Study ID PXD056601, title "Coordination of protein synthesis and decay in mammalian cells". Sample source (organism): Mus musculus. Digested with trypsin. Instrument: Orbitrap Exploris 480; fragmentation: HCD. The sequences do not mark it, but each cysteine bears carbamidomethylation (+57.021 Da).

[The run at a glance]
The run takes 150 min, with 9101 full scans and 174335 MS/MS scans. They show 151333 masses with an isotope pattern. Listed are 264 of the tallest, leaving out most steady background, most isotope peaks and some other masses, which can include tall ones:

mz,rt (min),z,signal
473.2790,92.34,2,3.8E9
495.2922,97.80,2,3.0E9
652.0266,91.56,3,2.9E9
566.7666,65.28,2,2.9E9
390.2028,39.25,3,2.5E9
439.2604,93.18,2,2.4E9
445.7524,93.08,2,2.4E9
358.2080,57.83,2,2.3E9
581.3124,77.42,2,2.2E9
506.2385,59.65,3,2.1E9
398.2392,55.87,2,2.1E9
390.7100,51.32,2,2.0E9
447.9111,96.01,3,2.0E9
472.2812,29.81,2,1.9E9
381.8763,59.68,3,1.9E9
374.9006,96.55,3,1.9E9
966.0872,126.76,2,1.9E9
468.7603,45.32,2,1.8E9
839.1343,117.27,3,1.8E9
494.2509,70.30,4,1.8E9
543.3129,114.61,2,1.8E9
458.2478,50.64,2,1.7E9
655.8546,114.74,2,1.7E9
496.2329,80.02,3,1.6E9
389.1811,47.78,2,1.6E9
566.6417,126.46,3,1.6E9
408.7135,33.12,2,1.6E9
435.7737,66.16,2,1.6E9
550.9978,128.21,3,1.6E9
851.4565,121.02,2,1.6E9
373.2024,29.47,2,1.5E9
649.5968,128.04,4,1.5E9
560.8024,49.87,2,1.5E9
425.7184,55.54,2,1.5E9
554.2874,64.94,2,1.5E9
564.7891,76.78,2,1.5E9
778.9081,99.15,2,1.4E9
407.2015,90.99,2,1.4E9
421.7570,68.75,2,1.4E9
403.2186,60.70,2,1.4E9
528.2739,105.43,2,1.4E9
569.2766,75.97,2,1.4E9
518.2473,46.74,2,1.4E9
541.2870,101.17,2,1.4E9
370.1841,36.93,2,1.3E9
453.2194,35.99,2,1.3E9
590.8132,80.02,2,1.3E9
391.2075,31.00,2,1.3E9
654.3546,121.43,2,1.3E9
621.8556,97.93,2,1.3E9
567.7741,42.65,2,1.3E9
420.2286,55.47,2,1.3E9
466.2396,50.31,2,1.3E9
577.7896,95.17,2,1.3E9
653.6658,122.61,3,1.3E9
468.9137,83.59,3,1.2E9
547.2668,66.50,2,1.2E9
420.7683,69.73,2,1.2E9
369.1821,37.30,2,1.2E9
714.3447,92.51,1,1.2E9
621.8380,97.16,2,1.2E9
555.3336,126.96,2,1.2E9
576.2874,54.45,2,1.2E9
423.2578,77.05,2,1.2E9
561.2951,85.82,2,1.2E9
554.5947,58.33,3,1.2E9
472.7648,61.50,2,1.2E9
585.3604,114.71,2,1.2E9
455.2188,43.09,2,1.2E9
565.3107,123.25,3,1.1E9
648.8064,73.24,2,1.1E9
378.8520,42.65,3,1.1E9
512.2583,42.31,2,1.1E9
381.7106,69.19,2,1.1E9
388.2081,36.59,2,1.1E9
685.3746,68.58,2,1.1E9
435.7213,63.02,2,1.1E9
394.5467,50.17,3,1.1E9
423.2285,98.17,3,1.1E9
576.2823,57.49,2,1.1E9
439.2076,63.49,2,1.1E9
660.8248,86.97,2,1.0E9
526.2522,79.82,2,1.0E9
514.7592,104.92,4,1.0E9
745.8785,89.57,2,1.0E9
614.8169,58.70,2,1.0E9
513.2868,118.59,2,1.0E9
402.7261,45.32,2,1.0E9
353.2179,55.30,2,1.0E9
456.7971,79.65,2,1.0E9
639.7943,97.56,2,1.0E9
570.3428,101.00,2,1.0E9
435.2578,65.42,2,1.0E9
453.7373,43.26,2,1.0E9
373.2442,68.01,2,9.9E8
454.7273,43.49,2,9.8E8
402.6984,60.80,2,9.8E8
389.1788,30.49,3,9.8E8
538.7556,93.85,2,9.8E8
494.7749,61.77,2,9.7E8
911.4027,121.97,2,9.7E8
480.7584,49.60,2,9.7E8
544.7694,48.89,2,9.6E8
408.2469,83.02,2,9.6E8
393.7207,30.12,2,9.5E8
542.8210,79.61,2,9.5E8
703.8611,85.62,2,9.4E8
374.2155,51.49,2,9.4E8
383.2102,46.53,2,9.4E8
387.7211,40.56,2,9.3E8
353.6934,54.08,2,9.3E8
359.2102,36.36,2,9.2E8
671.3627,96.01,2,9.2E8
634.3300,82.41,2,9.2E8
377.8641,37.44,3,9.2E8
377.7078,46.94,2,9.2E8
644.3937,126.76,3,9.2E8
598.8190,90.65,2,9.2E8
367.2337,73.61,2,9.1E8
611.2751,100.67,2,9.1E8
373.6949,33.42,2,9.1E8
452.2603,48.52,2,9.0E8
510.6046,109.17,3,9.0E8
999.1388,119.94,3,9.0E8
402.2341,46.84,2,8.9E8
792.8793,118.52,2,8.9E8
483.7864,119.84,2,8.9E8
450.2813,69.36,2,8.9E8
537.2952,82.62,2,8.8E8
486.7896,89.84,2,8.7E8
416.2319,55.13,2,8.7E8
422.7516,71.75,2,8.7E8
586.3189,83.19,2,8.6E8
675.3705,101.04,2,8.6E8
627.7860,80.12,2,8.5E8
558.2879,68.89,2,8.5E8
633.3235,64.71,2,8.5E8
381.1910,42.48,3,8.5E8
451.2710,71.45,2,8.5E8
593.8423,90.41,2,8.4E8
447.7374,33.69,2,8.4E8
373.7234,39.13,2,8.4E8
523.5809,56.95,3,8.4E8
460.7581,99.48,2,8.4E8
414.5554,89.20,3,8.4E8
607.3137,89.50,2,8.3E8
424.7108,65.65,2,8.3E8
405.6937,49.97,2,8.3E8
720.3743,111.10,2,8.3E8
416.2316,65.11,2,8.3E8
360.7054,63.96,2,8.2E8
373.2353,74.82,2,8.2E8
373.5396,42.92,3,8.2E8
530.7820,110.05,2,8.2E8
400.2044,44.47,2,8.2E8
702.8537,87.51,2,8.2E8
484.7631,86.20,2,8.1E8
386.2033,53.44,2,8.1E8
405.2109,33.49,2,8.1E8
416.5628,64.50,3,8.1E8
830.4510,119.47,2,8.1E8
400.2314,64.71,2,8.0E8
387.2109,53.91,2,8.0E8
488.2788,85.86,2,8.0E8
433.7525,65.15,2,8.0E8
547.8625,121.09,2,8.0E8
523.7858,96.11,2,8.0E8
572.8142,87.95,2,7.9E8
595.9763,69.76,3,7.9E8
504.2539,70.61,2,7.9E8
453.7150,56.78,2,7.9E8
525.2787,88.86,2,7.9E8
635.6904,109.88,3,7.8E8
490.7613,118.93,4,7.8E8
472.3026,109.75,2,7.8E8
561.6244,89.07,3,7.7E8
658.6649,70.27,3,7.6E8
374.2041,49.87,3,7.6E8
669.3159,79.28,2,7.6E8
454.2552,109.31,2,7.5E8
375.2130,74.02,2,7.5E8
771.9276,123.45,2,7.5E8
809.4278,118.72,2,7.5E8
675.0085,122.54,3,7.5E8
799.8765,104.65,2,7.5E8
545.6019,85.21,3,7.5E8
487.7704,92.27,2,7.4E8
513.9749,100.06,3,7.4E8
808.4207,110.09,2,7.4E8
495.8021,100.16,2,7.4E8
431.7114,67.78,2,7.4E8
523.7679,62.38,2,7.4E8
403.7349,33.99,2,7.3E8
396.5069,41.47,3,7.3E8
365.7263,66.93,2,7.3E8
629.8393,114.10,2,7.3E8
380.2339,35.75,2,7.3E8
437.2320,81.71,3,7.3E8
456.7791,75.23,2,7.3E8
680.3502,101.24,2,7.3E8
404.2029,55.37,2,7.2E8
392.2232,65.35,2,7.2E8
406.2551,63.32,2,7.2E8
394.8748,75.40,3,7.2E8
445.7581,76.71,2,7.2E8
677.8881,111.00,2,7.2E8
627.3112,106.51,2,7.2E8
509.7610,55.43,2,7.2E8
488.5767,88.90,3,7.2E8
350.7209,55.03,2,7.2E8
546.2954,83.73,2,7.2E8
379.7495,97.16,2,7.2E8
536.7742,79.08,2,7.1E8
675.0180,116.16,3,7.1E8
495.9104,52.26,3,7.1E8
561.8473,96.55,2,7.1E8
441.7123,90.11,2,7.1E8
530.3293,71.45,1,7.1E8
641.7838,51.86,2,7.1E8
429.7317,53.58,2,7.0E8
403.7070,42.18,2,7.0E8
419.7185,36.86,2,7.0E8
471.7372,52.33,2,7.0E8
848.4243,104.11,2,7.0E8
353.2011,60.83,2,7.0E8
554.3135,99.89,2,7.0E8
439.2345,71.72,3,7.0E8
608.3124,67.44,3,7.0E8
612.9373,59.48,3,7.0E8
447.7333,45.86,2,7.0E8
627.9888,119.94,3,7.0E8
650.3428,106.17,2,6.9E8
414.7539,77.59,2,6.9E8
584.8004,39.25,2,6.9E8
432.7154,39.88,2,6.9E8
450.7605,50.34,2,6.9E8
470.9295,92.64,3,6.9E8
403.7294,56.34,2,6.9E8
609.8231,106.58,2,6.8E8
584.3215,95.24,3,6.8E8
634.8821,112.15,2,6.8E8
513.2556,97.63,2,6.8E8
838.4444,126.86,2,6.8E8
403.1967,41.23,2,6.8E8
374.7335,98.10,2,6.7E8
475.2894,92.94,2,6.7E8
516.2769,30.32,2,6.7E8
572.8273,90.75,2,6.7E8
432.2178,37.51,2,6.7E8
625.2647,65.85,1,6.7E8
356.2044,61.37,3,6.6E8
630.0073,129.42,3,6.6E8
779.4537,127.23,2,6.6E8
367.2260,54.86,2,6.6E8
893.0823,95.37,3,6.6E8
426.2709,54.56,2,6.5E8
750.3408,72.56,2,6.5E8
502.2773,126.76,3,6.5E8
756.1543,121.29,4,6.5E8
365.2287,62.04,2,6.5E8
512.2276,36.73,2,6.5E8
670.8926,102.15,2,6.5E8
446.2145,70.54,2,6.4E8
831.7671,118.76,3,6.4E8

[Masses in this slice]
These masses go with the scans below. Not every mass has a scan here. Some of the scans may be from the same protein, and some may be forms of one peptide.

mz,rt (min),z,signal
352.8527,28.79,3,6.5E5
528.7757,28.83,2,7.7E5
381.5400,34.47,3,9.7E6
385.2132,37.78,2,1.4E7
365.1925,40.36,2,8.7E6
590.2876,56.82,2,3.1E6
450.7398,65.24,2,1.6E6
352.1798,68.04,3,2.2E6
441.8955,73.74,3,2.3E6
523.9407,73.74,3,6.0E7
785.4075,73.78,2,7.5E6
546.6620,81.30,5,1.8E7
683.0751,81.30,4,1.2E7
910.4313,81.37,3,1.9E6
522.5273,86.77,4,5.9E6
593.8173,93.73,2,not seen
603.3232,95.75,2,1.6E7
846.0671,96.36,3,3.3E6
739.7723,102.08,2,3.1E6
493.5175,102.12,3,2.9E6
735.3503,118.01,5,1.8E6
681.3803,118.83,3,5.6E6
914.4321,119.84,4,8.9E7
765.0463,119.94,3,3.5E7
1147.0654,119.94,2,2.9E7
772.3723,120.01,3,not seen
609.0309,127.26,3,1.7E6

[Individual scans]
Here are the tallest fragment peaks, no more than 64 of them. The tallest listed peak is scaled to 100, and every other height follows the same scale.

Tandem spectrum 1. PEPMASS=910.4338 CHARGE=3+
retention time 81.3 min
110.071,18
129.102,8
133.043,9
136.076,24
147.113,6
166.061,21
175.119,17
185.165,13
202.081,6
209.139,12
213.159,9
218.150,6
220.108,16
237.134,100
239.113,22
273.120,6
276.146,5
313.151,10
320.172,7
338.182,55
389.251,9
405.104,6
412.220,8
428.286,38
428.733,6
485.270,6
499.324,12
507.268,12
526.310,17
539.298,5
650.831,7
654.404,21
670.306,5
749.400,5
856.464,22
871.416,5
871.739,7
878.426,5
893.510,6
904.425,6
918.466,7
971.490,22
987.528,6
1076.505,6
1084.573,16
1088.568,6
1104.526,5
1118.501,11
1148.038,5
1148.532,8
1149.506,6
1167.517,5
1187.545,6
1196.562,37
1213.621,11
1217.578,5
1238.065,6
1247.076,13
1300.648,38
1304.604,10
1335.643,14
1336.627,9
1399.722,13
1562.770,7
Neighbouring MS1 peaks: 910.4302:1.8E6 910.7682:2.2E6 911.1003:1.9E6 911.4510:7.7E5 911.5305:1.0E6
Rank 1: VHTPSGAVEECYVSELDSDKHTIR
Assignment confidence: 99%
Next best: none in contention
From: Filamin-C (Flnc, Q8VHX6)
Fragment ions: 237.134 [b2] | 338.182 [b3] | 1300.648 [y11] | 1196.562 [y21++] | 136.076 [imm. Y] | 971.490 [y8] | 239.113 [internal HT] | 856.464 [y7] | 654.404 [y5] | 110.071 [imm. H] | 526.310 [y4] | 175.119 [y1] | 1084.573 [y9] | 1399.722 [y12] | 1247.076 [y22++] | 209.139 [a2] | 1213.621 [y10] | 313.151 [internal PSGA] | 389.251 [y3] | 133.043 [imm. C(cam)] | 412.220 [internal PSGAV] | 1148.532 [y20++ iso1] | 650.831 [y11++] | 1562.770 [y13] | 320.172 [b3-H2O] | 1187.545 [y21-H2O++] | 1238.065 [y22-H2O++] | 904.425 [parent-H2O+++] | 1149.506 [b11-H2O] | 428.733 [y7++] | 1148.038 [y20++] | 1167.517 [b11] | 878.426 [b9] | 749.400 [b8] | 1104.526 [y19++]

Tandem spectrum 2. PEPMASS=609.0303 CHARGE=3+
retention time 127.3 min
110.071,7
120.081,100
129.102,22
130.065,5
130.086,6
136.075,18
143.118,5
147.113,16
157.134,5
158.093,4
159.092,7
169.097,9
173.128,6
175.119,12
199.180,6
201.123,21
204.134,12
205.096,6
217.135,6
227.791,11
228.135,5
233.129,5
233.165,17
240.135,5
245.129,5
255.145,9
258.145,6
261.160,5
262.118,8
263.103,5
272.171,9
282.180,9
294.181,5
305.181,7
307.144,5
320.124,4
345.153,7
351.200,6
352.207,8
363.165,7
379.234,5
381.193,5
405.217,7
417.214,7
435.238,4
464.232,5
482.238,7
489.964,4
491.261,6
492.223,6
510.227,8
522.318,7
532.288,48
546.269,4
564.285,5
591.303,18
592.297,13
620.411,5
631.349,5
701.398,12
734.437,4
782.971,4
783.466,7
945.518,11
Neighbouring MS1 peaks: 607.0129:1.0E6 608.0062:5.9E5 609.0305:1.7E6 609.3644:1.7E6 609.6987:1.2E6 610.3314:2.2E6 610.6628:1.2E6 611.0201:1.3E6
Rank 1: LFPPAILKPFPLWTGK
Assignment confidence: 99%
Next best: none in contention
From: DNA-directed RNA polymerase I subunit RPA1 (Polr1a, O35134)
Fragment ions: 120.081 [imm. F] | 129.102 [y1-H2O] | 233.165 [a2] | 147.113 [y1] | 701.398 [y6] | 204.134 [y2] | 945.518 [y8] | 282.180 [internal PAI] | 345.153 [internal WTG] | 159.092 [imm. W] | 783.466 [y14++ iso1] | 305.181 [y3] | 130.086 [y1-NH3] | 351.200 [y6++] | 491.261 [y4] | 379.234 [internal PPAI] | 620.411 [internal PPAILK] | 261.160 [b2] | 734.437 [y13++] | 489.964 [y13+++] | 782.971 [y14++]

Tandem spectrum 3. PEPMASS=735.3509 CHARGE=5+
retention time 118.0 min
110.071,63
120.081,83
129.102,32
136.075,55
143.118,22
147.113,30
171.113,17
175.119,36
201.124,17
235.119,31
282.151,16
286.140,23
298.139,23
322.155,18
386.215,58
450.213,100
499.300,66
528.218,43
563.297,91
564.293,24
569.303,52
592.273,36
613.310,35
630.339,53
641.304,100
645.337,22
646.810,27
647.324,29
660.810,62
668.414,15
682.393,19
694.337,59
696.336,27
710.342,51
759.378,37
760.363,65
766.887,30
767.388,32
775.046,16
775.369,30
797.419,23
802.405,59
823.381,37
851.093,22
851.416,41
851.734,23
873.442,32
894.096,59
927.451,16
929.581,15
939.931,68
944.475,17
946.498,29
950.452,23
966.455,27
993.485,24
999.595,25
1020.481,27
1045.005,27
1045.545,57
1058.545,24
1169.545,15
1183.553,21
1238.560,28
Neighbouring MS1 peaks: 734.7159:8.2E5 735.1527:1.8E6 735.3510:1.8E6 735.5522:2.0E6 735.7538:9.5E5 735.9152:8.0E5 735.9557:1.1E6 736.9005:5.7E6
Rank 1: FGGEHIPNSPFHVLACDPLPHVEEPAEMLQM[Oxidation]R as its M+2 isotope
Assignment confidence: 99%
Next best: none in contention
From: Filamin-C (Flnc, Q8VHX6)
Fragment ions: 450.213 [y3] | 641.304 [b6] | 563.297 [y4] | 120.081 [imm. F] | 939.931 [b17++] | 499.300 [y4-CH4SO] | 110.071 [imm. H] | 660.810 [b12++] | 802.405 [b15++] | 694.337 [y5] | 894.096 [b24+++] | 386.215 [y3-CH4SO] | 630.339 [y5-CH4SO] | 710.342 [b13++] | 528.218 [b5] | 823.381 [y6] | 759.378 [y6-CH4SO] | 592.273 [internal PHVEE] | 175.119 [y1] | 613.310 [a6] | 767.388 [b14++ iso1] | 235.119 [internal PH] | 766.887 [b14++] | 1045.005 [b19++] | 298.139 [internal EPA] | 1183.553 [b11] | 322.155 [y2] | 775.046 [b21+++] | 282.151 [y4++]

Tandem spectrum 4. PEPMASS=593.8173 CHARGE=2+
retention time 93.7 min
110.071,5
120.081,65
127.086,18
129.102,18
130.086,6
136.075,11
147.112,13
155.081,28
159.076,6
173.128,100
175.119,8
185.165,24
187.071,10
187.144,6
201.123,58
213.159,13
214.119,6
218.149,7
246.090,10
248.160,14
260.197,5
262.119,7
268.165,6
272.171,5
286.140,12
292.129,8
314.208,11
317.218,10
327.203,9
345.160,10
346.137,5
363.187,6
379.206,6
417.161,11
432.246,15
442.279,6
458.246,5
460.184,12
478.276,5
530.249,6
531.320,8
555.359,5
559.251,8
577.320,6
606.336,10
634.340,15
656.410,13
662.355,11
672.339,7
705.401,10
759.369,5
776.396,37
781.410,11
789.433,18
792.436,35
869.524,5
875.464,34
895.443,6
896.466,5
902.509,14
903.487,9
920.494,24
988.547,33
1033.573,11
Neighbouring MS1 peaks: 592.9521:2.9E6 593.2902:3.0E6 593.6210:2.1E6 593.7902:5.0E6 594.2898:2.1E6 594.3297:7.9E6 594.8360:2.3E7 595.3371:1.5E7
Rank 1: GEMNVTLGIPR
Assignment confidence: 90%
Next best: none in contention
From: DNA-directed RNA polymerase I subunit RPA1 (Polr1a, O35134)
Fragment ions: 656.410 [y6] | 187.071 [b2] | 175.119 [y1] | 442.279 [y4] | 159.076 [a2] | 272.171 [y2] | 555.359 [y5] | 869.524 [y8]
Probably co-isolated: GPLQSVQVFGR, 2+, precursor 594.33. Ions: 155.081 [b2] | 268.165 [b3] | 379.206 [y3] | 478.276 [y4] | 606.336 [y5] | 705.401 [y6] | 792.436 [y7] | 920.494 [y8] | 1033.573 [y9]

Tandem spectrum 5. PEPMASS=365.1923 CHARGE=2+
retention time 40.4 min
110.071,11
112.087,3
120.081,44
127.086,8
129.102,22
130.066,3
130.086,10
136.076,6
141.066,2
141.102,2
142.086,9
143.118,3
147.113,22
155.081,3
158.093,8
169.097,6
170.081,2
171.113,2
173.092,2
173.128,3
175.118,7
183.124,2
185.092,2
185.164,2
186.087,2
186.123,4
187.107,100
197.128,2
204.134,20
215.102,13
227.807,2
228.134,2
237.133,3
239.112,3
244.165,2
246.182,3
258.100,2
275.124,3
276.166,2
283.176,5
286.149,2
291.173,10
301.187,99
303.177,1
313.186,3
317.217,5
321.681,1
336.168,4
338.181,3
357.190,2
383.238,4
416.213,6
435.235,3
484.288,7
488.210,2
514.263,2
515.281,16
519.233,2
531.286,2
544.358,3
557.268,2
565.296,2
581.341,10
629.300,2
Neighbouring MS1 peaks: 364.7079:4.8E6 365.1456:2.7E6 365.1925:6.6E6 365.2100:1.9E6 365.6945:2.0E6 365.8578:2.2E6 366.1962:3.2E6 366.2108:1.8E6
Rank 1: DVVDPGK
Assignment confidence: 98%
Next best: none in contention
From: Filamin-C (Flnc, Q8VHX6)
Fragment ions: 187.107 [a2] | 301.187 [y3] | 147.113 [y1] | 129.102 [y1-H2O] | 204.134 [y2] | 515.281 [y5] | 215.102 [b2] | 130.086 [y1-NH3] | 127.086 [internal PG-CO] | 416.213 [y4] | 283.176 [y3-H2O] | 186.123 [y2-H2O] | 155.081 [internal PG]

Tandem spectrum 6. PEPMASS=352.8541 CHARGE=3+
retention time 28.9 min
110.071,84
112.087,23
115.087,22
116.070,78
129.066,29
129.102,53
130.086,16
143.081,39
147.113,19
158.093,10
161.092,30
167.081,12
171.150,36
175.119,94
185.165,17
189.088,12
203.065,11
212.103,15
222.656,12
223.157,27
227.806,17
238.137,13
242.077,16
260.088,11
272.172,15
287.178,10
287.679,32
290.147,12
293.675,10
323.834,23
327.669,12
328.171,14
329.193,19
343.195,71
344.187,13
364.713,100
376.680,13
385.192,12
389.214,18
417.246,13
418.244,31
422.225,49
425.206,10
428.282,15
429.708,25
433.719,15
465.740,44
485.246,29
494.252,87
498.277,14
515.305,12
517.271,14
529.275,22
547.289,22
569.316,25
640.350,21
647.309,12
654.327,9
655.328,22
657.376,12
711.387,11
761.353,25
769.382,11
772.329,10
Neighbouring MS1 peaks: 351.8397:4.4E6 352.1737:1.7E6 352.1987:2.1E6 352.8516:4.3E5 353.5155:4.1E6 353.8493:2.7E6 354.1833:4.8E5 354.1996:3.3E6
Rank 1: VVPNNDKDR
Assignment confidence: 99%
Next best: none in contention
From: Filamin-C (Flnc, Q8VHX6)
Fragment ions: 175.119 [y1] | 171.150 [a2] | 418.244 [y3] | 761.353 [y6] | 429.708 [y7++] | 112.087 [imm. R-NH3] | 647.309 [y5] | 290.147 [y2] | 158.093 [y1-NH3]

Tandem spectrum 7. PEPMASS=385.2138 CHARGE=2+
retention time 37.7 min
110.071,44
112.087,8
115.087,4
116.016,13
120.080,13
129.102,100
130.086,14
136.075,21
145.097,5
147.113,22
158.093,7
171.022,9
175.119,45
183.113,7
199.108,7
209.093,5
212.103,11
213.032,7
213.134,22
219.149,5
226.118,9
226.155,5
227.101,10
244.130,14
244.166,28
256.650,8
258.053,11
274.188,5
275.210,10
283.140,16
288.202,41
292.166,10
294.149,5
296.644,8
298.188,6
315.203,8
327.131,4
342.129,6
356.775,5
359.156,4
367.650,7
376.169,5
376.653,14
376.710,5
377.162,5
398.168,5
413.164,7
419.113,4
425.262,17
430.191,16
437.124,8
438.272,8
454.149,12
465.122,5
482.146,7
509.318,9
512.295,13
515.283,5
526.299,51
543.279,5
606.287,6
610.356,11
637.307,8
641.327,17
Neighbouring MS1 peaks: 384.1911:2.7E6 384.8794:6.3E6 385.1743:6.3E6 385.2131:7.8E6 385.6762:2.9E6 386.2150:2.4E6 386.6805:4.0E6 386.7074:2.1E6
Rank 1: KDPNAPK
Assignment confidence: 99%
Next best: none in contention
From: FACT complex subunit SSRP1 (Ssrp1, Q08943) (or a close relative)
Fragment ions: 129.102 [y1-H2O] | 526.299 [y5] | 244.166 [y2] | 147.113 [y1] | 641.327 [y6] | 283.140 [internal PNA] | 130.086 [y1-NH3] | 244.130 [b2] | 227.101 [b2-NH3] | 226.118 [b2-H2O] | 315.203 [y3] | 606.287 [b6-NH3] | 398.168 [internal DPNA] | 226.155 [y2-H2O] | 327.131 [internal DPN]
Probably co-isolated: KDDAITAYKK, 3+, precursor 384.88. Ions: 275.210 [y2] | 359.156 [b3] | 430.191 [b4] | 438.272 [y3] | 543.279 [b5] | 610.356 [y5]

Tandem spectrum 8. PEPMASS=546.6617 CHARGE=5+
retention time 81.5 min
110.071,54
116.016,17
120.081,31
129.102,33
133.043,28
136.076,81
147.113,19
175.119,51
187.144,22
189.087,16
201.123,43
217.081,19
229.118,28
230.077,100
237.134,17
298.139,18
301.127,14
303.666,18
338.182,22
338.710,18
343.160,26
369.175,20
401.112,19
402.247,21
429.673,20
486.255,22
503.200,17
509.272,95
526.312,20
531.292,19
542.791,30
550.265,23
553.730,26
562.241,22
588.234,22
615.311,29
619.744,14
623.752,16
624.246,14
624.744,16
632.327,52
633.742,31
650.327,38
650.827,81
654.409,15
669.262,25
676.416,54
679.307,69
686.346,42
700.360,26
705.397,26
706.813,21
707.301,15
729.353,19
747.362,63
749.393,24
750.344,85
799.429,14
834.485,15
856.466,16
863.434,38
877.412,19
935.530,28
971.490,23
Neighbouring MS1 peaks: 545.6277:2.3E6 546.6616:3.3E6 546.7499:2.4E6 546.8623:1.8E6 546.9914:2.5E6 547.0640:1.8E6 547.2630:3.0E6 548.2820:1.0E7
Same neutral mass as scan 1, in a different charge state and at about the same time. Shared peaks include that scan's b3, b8, y1, y4, y5, y7, y8 and y11++.
Rank 1: VHTPSGAVEECYVSELDSDKHTIR
Assignment confidence: 99%
Next best: none in contention
From: Filamin-C (Flnc, Q8VHX6)
Fragment ions: 136.076 [imm. Y] | 650.827 [y11++] | 110.071 [imm. H] | 175.119 [y1] | 650.327 [b7] | 542.791 [y9++] | 133.043 [imm. C(cam)] | 700.360 [y12++] | 343.160 [internal TPSG] | 749.393 [b8] | 971.490 [y8] | 486.255 [y8++] | 338.182 [b3] | 526.312 [y4] | 877.412 [y23+++] | 237.134 [b2] | 856.466 [y7] | 654.409 [y5]

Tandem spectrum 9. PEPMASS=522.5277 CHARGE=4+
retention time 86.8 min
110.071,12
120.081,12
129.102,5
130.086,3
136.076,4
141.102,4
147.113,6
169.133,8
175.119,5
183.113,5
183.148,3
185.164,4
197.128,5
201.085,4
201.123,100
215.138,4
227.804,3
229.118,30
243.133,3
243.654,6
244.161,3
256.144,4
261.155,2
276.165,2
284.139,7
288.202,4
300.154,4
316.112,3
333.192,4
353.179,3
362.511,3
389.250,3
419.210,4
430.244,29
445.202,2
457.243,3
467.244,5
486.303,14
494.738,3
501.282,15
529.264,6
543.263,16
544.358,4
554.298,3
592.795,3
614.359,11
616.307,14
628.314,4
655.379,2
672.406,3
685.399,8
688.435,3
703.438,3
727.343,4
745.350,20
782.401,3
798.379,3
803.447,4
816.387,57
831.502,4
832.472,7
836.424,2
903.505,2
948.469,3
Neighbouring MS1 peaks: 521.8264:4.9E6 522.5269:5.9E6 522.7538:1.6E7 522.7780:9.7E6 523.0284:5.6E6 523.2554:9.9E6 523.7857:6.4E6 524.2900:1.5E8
Rank 1: PVMEGPHTVHVAFAGAPITR
Assignment confidence: 99%
Next best: none in contention
From: Filamin-C (Flnc, Q8VHX6)
Fragment ions: 543.263 [b10++] | 486.303 [y4] | 110.071 [imm. H] | 120.081 [imm. F] | 614.359 [y6] | 169.133 [a2] | 685.399 [y7] | 832.472 [y8] | 243.654 [y4++] | 175.119 [y1] | 197.128 [b2] | 628.314 [b12++] | 419.210 [b12+++] | 389.250 [y3] | 362.511 [b10+++] | 592.795 [b11++] | 948.469 [b9] | 276.165 [y2] | 903.505 [y9]

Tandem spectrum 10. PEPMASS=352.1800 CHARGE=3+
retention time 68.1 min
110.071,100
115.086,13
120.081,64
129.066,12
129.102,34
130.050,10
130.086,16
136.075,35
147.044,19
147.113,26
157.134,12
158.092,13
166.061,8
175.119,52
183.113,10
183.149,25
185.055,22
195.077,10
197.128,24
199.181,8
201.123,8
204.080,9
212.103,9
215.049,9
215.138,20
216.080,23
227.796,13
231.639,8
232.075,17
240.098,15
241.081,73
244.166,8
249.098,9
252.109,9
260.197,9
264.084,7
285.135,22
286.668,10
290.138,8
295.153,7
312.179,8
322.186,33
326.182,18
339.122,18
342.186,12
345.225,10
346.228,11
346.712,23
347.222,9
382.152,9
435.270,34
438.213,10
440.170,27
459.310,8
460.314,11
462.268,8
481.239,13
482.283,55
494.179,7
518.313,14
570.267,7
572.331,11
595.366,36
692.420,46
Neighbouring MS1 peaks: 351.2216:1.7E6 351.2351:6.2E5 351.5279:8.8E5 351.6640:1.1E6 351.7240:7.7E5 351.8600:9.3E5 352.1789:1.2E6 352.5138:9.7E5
Rank 1: ACMPLGLHR
Assignment confidence: 99%
Next best: none in contention
From: DNA-directed RNA polymerase I subunit RPA1 (Polr1a, O35134)
Fragment ions: 110.071 [imm. H] | 482.283 [y4] | 175.119 [y1] | 692.420 [y6] | 595.366 [y5] | 346.712 [y6++] | 232.075 [b2] | 158.092 [y1-NH3] | 342.186 [internal MPL] | 204.080 [a2] | 312.179 [y2] | 295.153 [y2-NH3]

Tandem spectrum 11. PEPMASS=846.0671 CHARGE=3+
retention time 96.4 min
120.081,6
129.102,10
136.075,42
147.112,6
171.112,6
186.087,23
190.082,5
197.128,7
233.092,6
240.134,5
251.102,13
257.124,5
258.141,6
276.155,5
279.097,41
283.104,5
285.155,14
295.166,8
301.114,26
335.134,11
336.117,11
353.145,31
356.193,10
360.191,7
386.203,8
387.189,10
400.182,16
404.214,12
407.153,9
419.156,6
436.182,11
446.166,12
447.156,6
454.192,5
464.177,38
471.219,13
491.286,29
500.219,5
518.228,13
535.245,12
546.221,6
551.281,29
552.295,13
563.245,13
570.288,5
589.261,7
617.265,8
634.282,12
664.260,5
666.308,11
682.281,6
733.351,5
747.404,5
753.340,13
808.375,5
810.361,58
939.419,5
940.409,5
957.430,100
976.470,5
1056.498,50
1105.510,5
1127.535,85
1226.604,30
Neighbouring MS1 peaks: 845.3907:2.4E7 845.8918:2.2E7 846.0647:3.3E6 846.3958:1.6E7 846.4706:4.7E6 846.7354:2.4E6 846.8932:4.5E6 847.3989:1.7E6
Rank 1: LPCEMTELTIDKENDSSVAIDR
Assignment confidence: 60%
Next best: none in contention
From: DNA-directed RNA polymerase I subunit RPA1 (Polr1a, O35134), if the peptide is right
Fragment ions: 666.308 [y12-NH3++] | 386.203 [y3-NH3] | 1105.510 [y10] | 808.375 [y21+++] | 747.404 [y7] | 976.470 [y9] | 500.219 [b4]
Probably co-isolated: YDGQVAVFGSDFQEK, 2+, precursor 845.39. Ions: 147.112 [y1] | 276.155 [y2] | 279.097 [b2] | 336.117 [b3] | 404.214 [y3] | 464.177 [b4] | 551.281 [y4] | 563.245 [b5] | 634.282 [b6] | 733.351 [b7] | 753.340 [y6] | 810.361 [y7] | 957.430 [y8] | 1056.498 [y9] | 1127.535 [y10] | 1226.604 [y11]

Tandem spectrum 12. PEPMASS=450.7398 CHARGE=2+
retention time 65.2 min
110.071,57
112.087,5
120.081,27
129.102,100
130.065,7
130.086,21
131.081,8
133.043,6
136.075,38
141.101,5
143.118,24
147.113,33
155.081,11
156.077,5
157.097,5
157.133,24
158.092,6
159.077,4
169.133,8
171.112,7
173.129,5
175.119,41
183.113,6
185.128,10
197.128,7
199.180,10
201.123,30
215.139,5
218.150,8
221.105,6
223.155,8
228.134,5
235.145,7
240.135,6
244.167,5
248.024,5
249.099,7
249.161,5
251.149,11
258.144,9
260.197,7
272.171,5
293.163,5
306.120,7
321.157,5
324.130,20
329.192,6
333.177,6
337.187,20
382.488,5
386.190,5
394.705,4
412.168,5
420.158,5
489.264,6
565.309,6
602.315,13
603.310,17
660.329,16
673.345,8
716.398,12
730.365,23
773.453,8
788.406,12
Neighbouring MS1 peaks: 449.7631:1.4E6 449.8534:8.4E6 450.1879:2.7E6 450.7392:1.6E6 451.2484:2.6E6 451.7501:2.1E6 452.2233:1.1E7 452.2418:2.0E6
Rank 1: GLGACLGPR
Assignment confidence: 99%
Next best: none in contention
From: Filamin-C (Flnc, Q8VHX6)
Fragment ions: 175.119 [y1] | 143.118 [a2] | 730.365 [y7] | 602.315 [y5] | 673.345 [y6] | 171.112 [b2] | 133.043 [imm. C(cam)] | 158.092 [y1-NH3] | 329.192 [y3] | 272.171 [y2] | 112.087 [imm. R-NH3] | 228.134 [b3]

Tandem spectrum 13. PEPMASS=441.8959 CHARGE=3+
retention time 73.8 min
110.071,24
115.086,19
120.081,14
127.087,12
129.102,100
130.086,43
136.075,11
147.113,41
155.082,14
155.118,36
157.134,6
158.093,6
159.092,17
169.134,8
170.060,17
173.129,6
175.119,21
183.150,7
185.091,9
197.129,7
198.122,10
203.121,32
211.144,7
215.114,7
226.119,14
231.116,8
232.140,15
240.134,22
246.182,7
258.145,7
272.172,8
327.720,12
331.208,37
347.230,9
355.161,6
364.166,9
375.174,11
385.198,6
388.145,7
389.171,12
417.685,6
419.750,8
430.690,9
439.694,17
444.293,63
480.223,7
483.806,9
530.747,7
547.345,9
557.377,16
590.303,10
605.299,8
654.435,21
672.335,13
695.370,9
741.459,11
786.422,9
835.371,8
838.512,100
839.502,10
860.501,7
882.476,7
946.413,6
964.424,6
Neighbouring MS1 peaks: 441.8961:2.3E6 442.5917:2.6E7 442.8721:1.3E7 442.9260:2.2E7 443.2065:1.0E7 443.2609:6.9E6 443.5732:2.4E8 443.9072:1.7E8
Rank 1: PQEMGPHTVTVK
Assignment confidence: 99%
Next best: none in contention
From: Filamin-C (Flnc, Q8VHX6)
Fragment ions: 129.102 [y1-H2O] | 130.086 [y1-NH3] | 147.113 [y1] | 110.071 [imm. H] | 439.694 [b8++] | 226.119 [b2] | 389.171 [b7++] | 198.122 [a2] | 547.345 [y5] | 347.230 [y3] | 430.690 [b8-H2O++] | 605.299 [y11-NH3++] | 530.747 [b10-H2O++] | 246.182 [y2] | 480.223 [b9-H2O++] | 355.161 [b3]

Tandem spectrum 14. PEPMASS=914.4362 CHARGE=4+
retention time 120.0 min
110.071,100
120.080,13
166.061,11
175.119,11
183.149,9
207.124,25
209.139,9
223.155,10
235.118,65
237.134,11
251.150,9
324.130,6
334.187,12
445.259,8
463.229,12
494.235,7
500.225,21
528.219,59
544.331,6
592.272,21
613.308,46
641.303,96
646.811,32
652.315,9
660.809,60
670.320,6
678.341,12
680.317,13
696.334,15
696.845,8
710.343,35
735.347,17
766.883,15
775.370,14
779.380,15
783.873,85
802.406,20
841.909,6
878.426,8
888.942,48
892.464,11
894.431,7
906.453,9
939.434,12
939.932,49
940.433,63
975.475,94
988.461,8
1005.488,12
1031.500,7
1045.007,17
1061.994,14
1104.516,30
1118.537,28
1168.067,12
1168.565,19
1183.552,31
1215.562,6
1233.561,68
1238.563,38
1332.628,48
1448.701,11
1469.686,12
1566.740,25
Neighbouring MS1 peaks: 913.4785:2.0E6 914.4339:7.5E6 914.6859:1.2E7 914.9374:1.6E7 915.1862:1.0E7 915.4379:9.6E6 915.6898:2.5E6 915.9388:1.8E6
Rank 1: FGGEHIPNSPFHVLACDPLPHVEEPAEMLQMR
Assignment confidence: 99%
Next best: none in contention
From: Filamin-C (Flnc, Q8VHX6)
Fragment ions: 110.071 [imm. H] | 641.303 [b6] | 975.475 [y8] | 783.873 [y13++] | 1233.561 [y10] | 235.118 [internal PH] | 940.433 [b17++ iso1] | 660.809 [b12++] | 528.219 [b5] | 939.932 [b17++] | 888.942 [y15++] | 1332.628 [y11] | 613.308 [a6] | 710.343 [b13++] | 1183.552 [b11] | 1104.516 [y9] | 1118.537 [y19++] | 207.124 [internal PH-CO] | 1566.740 [y13] | 592.272 [internal PHVEE] | 500.225 [a5] | 802.406 [b15++] | 1168.565 [y20++ iso1] | 735.347 [y12++] | 1045.007 [b19++] | 766.883 [b14++] | 1061.994 [y18++] | 120.080 [imm. F] | 680.317 [internal PNSPFH] | 1469.686 [y12] | 334.187 [internal PHV] | 939.434 [b9] | 678.341 [y5] | 1168.067 [y20++] | 463.229 [internal PHVE] | 1005.488 [y26+++] | 175.119 [y1] | 237.134 [internal HV] | 223.155 [internal HI-CO] | 251.150 [internal HI] | 209.139 [internal HV-CO] | 445.259 [internal PLPH] | 878.426 [y7] | 988.461 [b18++] | 670.320 [internal PAEMLQ] | 324.130 [internal GEH]

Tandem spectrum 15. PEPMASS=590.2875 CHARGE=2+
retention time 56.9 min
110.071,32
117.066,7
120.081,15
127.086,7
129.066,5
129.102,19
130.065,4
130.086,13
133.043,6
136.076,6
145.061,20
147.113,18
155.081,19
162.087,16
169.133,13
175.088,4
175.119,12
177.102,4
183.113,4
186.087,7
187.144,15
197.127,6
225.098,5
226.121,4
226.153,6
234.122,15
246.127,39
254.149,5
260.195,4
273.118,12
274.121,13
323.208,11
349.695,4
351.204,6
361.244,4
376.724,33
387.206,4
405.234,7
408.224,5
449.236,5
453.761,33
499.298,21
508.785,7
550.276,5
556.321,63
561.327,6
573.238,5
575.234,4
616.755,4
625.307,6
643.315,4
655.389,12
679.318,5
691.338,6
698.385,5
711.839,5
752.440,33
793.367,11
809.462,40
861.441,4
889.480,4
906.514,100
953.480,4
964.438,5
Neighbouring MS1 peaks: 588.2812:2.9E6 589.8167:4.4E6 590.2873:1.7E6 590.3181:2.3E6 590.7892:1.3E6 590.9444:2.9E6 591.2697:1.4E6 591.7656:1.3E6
Rank 1: CLLNETTNSK
Assignment confidence: 90%
Next best: none in contention
From: DNA-directed RNA polymerase I subunit RPA1 (Polr1a, O35134)
Fragment ions: 246.127 [a2] | 129.102 [y1-H2O] | 147.113 [y1] | 130.086 [y1-NH3] | 274.121 [b2] | 793.367 [y7] | 133.043 [a1] | 550.276 [y5] | 449.236 [y4] | 679.318 [y6] | 387.206 [b3]
Probably co-isolated: SGQPGPVGPAGVR, 2+, precursor 589.82. Ions: 145.061 [b2] | 175.119 [y1] | 273.118 [b3] | 499.298 [y5] | 556.321 [y6] | 655.389 [y7] | 752.440 [y8] | 809.462 [y9] | 906.514 [y10]

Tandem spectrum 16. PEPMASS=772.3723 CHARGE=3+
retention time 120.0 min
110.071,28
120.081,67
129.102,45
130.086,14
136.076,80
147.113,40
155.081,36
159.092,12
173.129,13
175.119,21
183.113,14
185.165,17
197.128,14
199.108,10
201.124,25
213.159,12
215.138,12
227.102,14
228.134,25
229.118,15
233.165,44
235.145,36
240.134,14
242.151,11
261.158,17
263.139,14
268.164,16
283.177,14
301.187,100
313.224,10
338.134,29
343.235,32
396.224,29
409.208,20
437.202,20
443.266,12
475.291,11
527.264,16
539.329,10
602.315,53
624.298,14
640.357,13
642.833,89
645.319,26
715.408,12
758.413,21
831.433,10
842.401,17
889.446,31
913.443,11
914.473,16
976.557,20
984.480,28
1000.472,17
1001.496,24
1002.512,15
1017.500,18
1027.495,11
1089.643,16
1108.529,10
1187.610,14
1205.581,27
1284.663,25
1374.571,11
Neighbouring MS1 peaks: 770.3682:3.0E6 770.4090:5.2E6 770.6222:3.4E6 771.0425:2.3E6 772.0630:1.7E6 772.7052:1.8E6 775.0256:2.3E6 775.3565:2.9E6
Rank 1: VYEGSILEADCDILIPAASEK with a sodium ion in place of a proton (+21.982 Da) (unlocalised)
Assignment confidence: 40%
Next best: none in contention
From: Glutamate dehydrogenase 1, mitochondrial (Glud1, P26443), if the peptide is right
Fragment ions: 136.076 [imm. Y] | 602.315 [y6] | 129.102 [y1-H2O] | 147.113 [y1] | 235.145 [a2] | 984.480 [b9] | 130.086 [y1-NH3] | 263.139 [b2] | 240.134 [internal PAA] | 715.408 [y7] | 913.443 [b8] | 1374.571 [b12] | 1108.529 [y20++]

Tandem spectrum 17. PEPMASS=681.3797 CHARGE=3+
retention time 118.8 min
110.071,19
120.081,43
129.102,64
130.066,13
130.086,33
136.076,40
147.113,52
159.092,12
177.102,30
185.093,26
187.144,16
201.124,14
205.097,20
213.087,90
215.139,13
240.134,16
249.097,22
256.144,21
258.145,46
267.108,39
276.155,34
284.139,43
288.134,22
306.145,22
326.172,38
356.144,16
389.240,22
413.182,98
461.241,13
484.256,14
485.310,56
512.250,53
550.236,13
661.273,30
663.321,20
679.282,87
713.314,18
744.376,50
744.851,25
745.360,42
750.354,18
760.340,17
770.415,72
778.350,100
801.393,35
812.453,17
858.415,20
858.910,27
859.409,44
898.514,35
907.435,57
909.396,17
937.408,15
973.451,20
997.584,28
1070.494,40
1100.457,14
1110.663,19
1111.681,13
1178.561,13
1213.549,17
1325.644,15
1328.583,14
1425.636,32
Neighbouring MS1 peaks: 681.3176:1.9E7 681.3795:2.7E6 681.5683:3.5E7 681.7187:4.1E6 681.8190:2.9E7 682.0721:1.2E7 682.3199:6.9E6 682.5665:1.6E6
Rank 1: GFTLGVEDILVKPNADVVR
Assignment confidence: 90%
Next best: none in contention
From: DNA-directed RNA polymerase I subunit RPA1 (Polr1a, O35134)
Fragment ions: 770.415 [y7] | 120.081 [imm. F] | 898.514 [y8] | 177.102 [a2] | 997.584 [y9] | 306.145 [b3] | 288.134 [b3-H2O] | 205.097 [b2] | 1110.663 [y10] | 812.453 [y15++]
Probably co-isolated: EHPWEVMPDLYFYRDPEEIEK, 4+, precursor 681.32. Ions: 147.113 [y1] | 267.108 [b2] | 276.155 [y2] | 389.240 [y3] | 679.282 [b5] | 744.376 [y6] | 778.350 [b6] | 859.409 [y7] | 909.396 [b7] | 1178.561 [y9] | 1325.644 [y10]

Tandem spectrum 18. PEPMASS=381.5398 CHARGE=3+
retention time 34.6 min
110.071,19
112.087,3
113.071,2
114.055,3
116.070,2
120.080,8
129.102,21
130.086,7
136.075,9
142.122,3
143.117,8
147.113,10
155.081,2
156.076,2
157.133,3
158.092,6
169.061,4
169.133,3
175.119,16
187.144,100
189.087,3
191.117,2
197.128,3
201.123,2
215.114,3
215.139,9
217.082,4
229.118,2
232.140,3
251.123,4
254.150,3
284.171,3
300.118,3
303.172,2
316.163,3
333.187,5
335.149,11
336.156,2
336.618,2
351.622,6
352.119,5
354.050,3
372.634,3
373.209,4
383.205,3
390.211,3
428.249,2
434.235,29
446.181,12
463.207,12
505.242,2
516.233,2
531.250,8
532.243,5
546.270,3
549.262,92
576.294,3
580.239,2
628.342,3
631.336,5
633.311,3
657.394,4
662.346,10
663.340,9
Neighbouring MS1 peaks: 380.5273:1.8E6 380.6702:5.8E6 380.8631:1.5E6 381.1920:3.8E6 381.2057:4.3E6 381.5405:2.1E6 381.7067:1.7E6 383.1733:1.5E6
Rank 1: no peptide assigned

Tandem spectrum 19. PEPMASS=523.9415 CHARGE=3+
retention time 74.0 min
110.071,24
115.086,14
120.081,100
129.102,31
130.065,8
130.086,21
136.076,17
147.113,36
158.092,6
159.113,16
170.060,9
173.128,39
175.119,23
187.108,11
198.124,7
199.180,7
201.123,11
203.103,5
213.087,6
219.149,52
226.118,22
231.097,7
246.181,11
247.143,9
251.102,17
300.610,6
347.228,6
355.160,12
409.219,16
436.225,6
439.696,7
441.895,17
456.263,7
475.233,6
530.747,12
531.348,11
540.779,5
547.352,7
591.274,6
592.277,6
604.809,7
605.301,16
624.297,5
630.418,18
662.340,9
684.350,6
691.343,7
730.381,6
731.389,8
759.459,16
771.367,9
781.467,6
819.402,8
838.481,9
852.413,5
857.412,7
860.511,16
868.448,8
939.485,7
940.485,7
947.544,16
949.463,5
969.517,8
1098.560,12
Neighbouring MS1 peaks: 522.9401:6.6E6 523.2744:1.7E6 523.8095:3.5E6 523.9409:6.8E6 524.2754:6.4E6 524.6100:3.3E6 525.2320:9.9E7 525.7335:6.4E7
Relative to scan 13, this peptide measures about 246.14 Da heavier. The two peak together, so the shorter may have broken off the longer in the ion source. Recurring here: that scan's y1, y2 and y3.
Rank 1: FVPQEMGPHTVTVK
Assignment confidence: 99%
Next best: none in contention
From: Filamin-C (Flnc, Q8VHX6)
Fragment ions: 120.081 [imm. F] | 219.149 [a2] | 147.113 [y1] | 129.102 [y1-H2O] | 110.071 [imm. H] | 130.086 [y1-NH3] | 441.895 [y12+++] | 605.301 [y11-NH3++] | 355.160 [internal PQE] | 1098.560 [y10] | 246.181 [y2] | 838.481 [y8] | 662.340 [y12++] | 247.143 [b2] | 969.517 [y9] | 604.809 [y11-H2O++] | 347.228 [y3] | 540.779 [y10-H2O++]
Probably co-isolated: VSTEVTLAVK, 2+, precursor 523.81. Ions: 187.108 [b2] | 531.348 [y5] | 630.418 [y6] | 759.459 [y7] | 860.511 [y8] | 947.544 [y9]

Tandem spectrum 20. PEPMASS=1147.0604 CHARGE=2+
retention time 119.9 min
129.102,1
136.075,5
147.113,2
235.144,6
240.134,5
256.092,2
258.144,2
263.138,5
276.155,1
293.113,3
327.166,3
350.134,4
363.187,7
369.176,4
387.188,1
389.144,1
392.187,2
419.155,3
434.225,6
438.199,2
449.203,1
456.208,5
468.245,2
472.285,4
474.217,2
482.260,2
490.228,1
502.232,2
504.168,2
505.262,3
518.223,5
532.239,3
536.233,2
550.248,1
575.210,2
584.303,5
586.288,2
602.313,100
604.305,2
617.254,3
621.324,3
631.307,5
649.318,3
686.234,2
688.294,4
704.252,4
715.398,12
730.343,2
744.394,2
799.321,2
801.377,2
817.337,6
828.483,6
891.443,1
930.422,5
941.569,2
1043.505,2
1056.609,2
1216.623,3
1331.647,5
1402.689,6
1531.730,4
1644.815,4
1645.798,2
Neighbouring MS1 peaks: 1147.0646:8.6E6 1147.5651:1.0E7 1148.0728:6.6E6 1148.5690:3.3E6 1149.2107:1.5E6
Rank 1: VYEGSILEADCDILIPAASEK
Assignment confidence: 99%
Next best: none in contention
From: Glutamate dehydrogenase 1, mitochondrial (Glud1, P26443)
Fragment ions: 602.313 [y6] | 715.398 [y7] | 363.187 [y3] | 828.483 [y8] | 235.144 [a2] | 434.225 [y4] | 1402.689 [y13] | 136.075 [imm. Y] | 584.303 [y6-H2O] | 631.307 [b6-H2O] | 240.134 [internal PAA] | 456.208 [internal PAASE] | 263.138 [b2] | 518.223 [b5-H2O] | 1331.647 [y12] | 1531.730 [y14] | 350.134 [internal YEG] | 1644.815 [y15] | 505.262 [y5] | 293.113 [internal YE] | 1216.623 [y11] | 649.318 [b6] | 327.166 [internal PAAS] | 621.324 [a6] | 941.569 [y9] | 536.233 [b5] | 258.144 [y2-H2O] | 147.113 [y1] | 744.394 [b7-H2O] | 502.232 [internal CDIL] | 891.443 [b8] | 129.102 [y1-H2O] | 449.203 [b4] | 276.155 [y2] | 387.188 [internal EGSI]

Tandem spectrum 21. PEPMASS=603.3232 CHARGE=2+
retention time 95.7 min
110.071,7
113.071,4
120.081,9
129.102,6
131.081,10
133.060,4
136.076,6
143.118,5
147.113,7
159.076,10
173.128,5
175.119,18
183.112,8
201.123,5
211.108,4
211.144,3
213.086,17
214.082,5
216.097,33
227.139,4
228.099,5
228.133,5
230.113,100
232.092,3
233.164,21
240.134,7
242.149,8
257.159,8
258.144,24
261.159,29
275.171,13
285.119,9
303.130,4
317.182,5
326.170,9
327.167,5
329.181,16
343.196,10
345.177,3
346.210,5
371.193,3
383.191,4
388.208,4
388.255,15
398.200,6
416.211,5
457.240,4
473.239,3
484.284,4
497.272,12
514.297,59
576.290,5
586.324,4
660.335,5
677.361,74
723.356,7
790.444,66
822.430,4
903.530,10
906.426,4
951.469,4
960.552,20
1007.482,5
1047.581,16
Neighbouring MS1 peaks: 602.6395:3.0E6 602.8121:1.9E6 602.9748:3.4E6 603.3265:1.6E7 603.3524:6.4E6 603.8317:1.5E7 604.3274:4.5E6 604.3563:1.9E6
Rank 1: ASSGLLYPLER
Assignment confidence: 90%
Next best: none in contention
From: FACT complex subunit SSRP1 (Ssrp1, Q08943)
Fragment ions: 677.361 [y5] | 790.444 [y6] | 514.297 [y4] | 258.144 [internal SGL] | 960.552 [y8] | 175.119 [y1] | 1047.581 [y9] | 497.272 [y4-NH3] | 903.530 [y7] | 159.076 [b2] | 131.081 [a2] | 285.119 [b4-H2O] | 240.134 [internal SGL-H2O] | 136.076 [imm. Y] | 398.200 [b5-H2O] | 660.335 [y5-NH3] | 214.082 [internal SSG-H2O] | 228.099 [b3-H2O] | 416.211 [b5] | 303.130 [b4] | 211.144 [internal PL] | 345.177 [internal SSGL] | 232.092 [internal SSG]

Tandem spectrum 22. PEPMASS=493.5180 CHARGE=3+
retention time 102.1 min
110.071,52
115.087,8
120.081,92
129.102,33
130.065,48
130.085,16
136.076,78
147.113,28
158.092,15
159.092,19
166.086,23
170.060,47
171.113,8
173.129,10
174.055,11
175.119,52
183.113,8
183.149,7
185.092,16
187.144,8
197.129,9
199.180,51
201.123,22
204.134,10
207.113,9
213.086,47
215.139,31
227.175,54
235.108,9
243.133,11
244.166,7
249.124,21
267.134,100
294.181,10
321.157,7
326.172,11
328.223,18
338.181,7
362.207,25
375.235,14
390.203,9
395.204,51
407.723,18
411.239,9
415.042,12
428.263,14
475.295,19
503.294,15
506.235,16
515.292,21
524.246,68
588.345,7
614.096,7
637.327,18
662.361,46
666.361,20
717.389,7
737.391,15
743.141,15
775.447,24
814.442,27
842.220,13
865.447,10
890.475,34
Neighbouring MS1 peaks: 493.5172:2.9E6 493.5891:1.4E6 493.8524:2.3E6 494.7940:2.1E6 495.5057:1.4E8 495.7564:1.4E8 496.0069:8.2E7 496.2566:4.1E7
Rank 1: DDGSWEVIEGYR with an iron(III) ion in place of three protons (+52.911 Da) (unlocalised)
Assignment confidence: 90%
Next best: none in contention
From: Glutamate dehydrogenase 1, mitochondrial (Glud1, P26443)
Fragment ions: 136.076 [imm. Y] | 524.246 [y4] | 175.119 [y1] | 395.204 [y3] | 159.092 [imm. W] | 637.327 [y5] | 506.235 [y4-H2O] | 743.141 [b6] | 158.092 [y1-NH3] | 842.220 [b7] | 865.447 [y7] | 338.181 [y2] | 321.157 [y2-NH3] | 614.096 [b5]

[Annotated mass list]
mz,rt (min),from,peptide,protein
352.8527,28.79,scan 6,VVPNNDKDR,Flnc
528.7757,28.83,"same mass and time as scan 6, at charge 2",VVPNNDKDR,Flnc
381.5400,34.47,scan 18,unassigned,-
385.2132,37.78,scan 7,KDPNAPK,Ssrp1 (or a close relative)
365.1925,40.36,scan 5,DVVDPGK,Flnc
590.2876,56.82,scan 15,CLLNETTNSK,Polr1a
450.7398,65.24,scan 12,GLGACLGPR,Flnc
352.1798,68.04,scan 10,ACMPLGLHR,Polr1a
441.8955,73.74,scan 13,PQEMGPHTVTVK,Flnc
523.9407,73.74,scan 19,FVPQEMGPHTVTVK,Flnc
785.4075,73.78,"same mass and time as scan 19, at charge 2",FVPQEMGPHTVTVK,Flnc
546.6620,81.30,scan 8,VHTPSGAVEECYVSELDSDKHTIR,Flnc
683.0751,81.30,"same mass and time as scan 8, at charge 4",VHTPSGAVEECYVSELDSDKHTIR,Flnc
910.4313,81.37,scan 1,VHTPSGAVEECYVSELDSDKHTIR,Flnc
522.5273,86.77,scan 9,PVMEGPHTVHVAFAGAPITR,Flnc
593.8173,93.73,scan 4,GEMNVTLGIPR,Polr1a
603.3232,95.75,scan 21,ASSGLLYPLER,Ssrp1
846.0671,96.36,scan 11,LPCEMTELTIDKENDSSVAIDR (uncertain),"Polr1a, if the peptide is right"
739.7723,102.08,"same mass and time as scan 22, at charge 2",DDGSWEVIEGYR with an iron(III) ion in place of three protons (+52.911 Da); the site is not settled,Glud1
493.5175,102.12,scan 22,"DDGSWEVIEGYR and an iron(III) ion in place of three protons (+52.911 Da), position not fixed by the fragments",Glud1
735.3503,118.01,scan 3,FGGEHIPNSPFHVLACDPLPHVEEPAEMLQM[Oxidation]R as its M+2 isotope,Flnc
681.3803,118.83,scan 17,GFTLGVEDILVKPNADVVR,Polr1a
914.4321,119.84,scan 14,FGGEHIPNSPFHVLACDPLPHVEEPAEMLQMR,Flnc
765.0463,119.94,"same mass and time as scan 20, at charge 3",VYEGSILEADCDILIPAASEK,Glud1
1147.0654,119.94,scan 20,VYEGSILEADCDILIPAASEK,Glud1
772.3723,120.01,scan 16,"VYEGSILEADCDILIPAASEK plus a sodium ion in place of a proton (+21.982 Da), site not determined (only a guess)","Glud1, if the peptide is right"
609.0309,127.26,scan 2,LFPPAILKPFPLWTGK,Polr1a

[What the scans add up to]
- Scans 1, 3, 5, 6, 8, 9, 12, 13, 14 and 19: 8 peptides of Filamin-C (Flnc, Q8VHX6). These scans cover residues 327-335, 443-462, 1440-1446, 1650-1658, 1721-1752, 2279-2292 and 2445-2468 of its 2726 residues.
- Scans 2, 4, 10, 15 and 17: 5 peptides of DNA-directed RNA polymerase I subunit RPA1 (Polr1a, O35134). These scans cover residues 677-692, 801-819, 886-894, 1244-1254 and 1559-1568 of its 1717 residues. Scan 11 may belong here too.
- Scans 7 and 21: 2 peptides of FACT complex subunit SSRP1 (Ssrp1, Q08943). These scans cover residues 347-357 and 542-548 of its 708 residues. 1 of the peptides could also come from a close relative.
- Scans 20 and 22: 2 peptides of Glutamate dehydrogenase 1, mitochondrial (Glud1, P26443). These scans cover residues 125-136 and 366-386 of its 558 residues. Scan 16 may belong here too.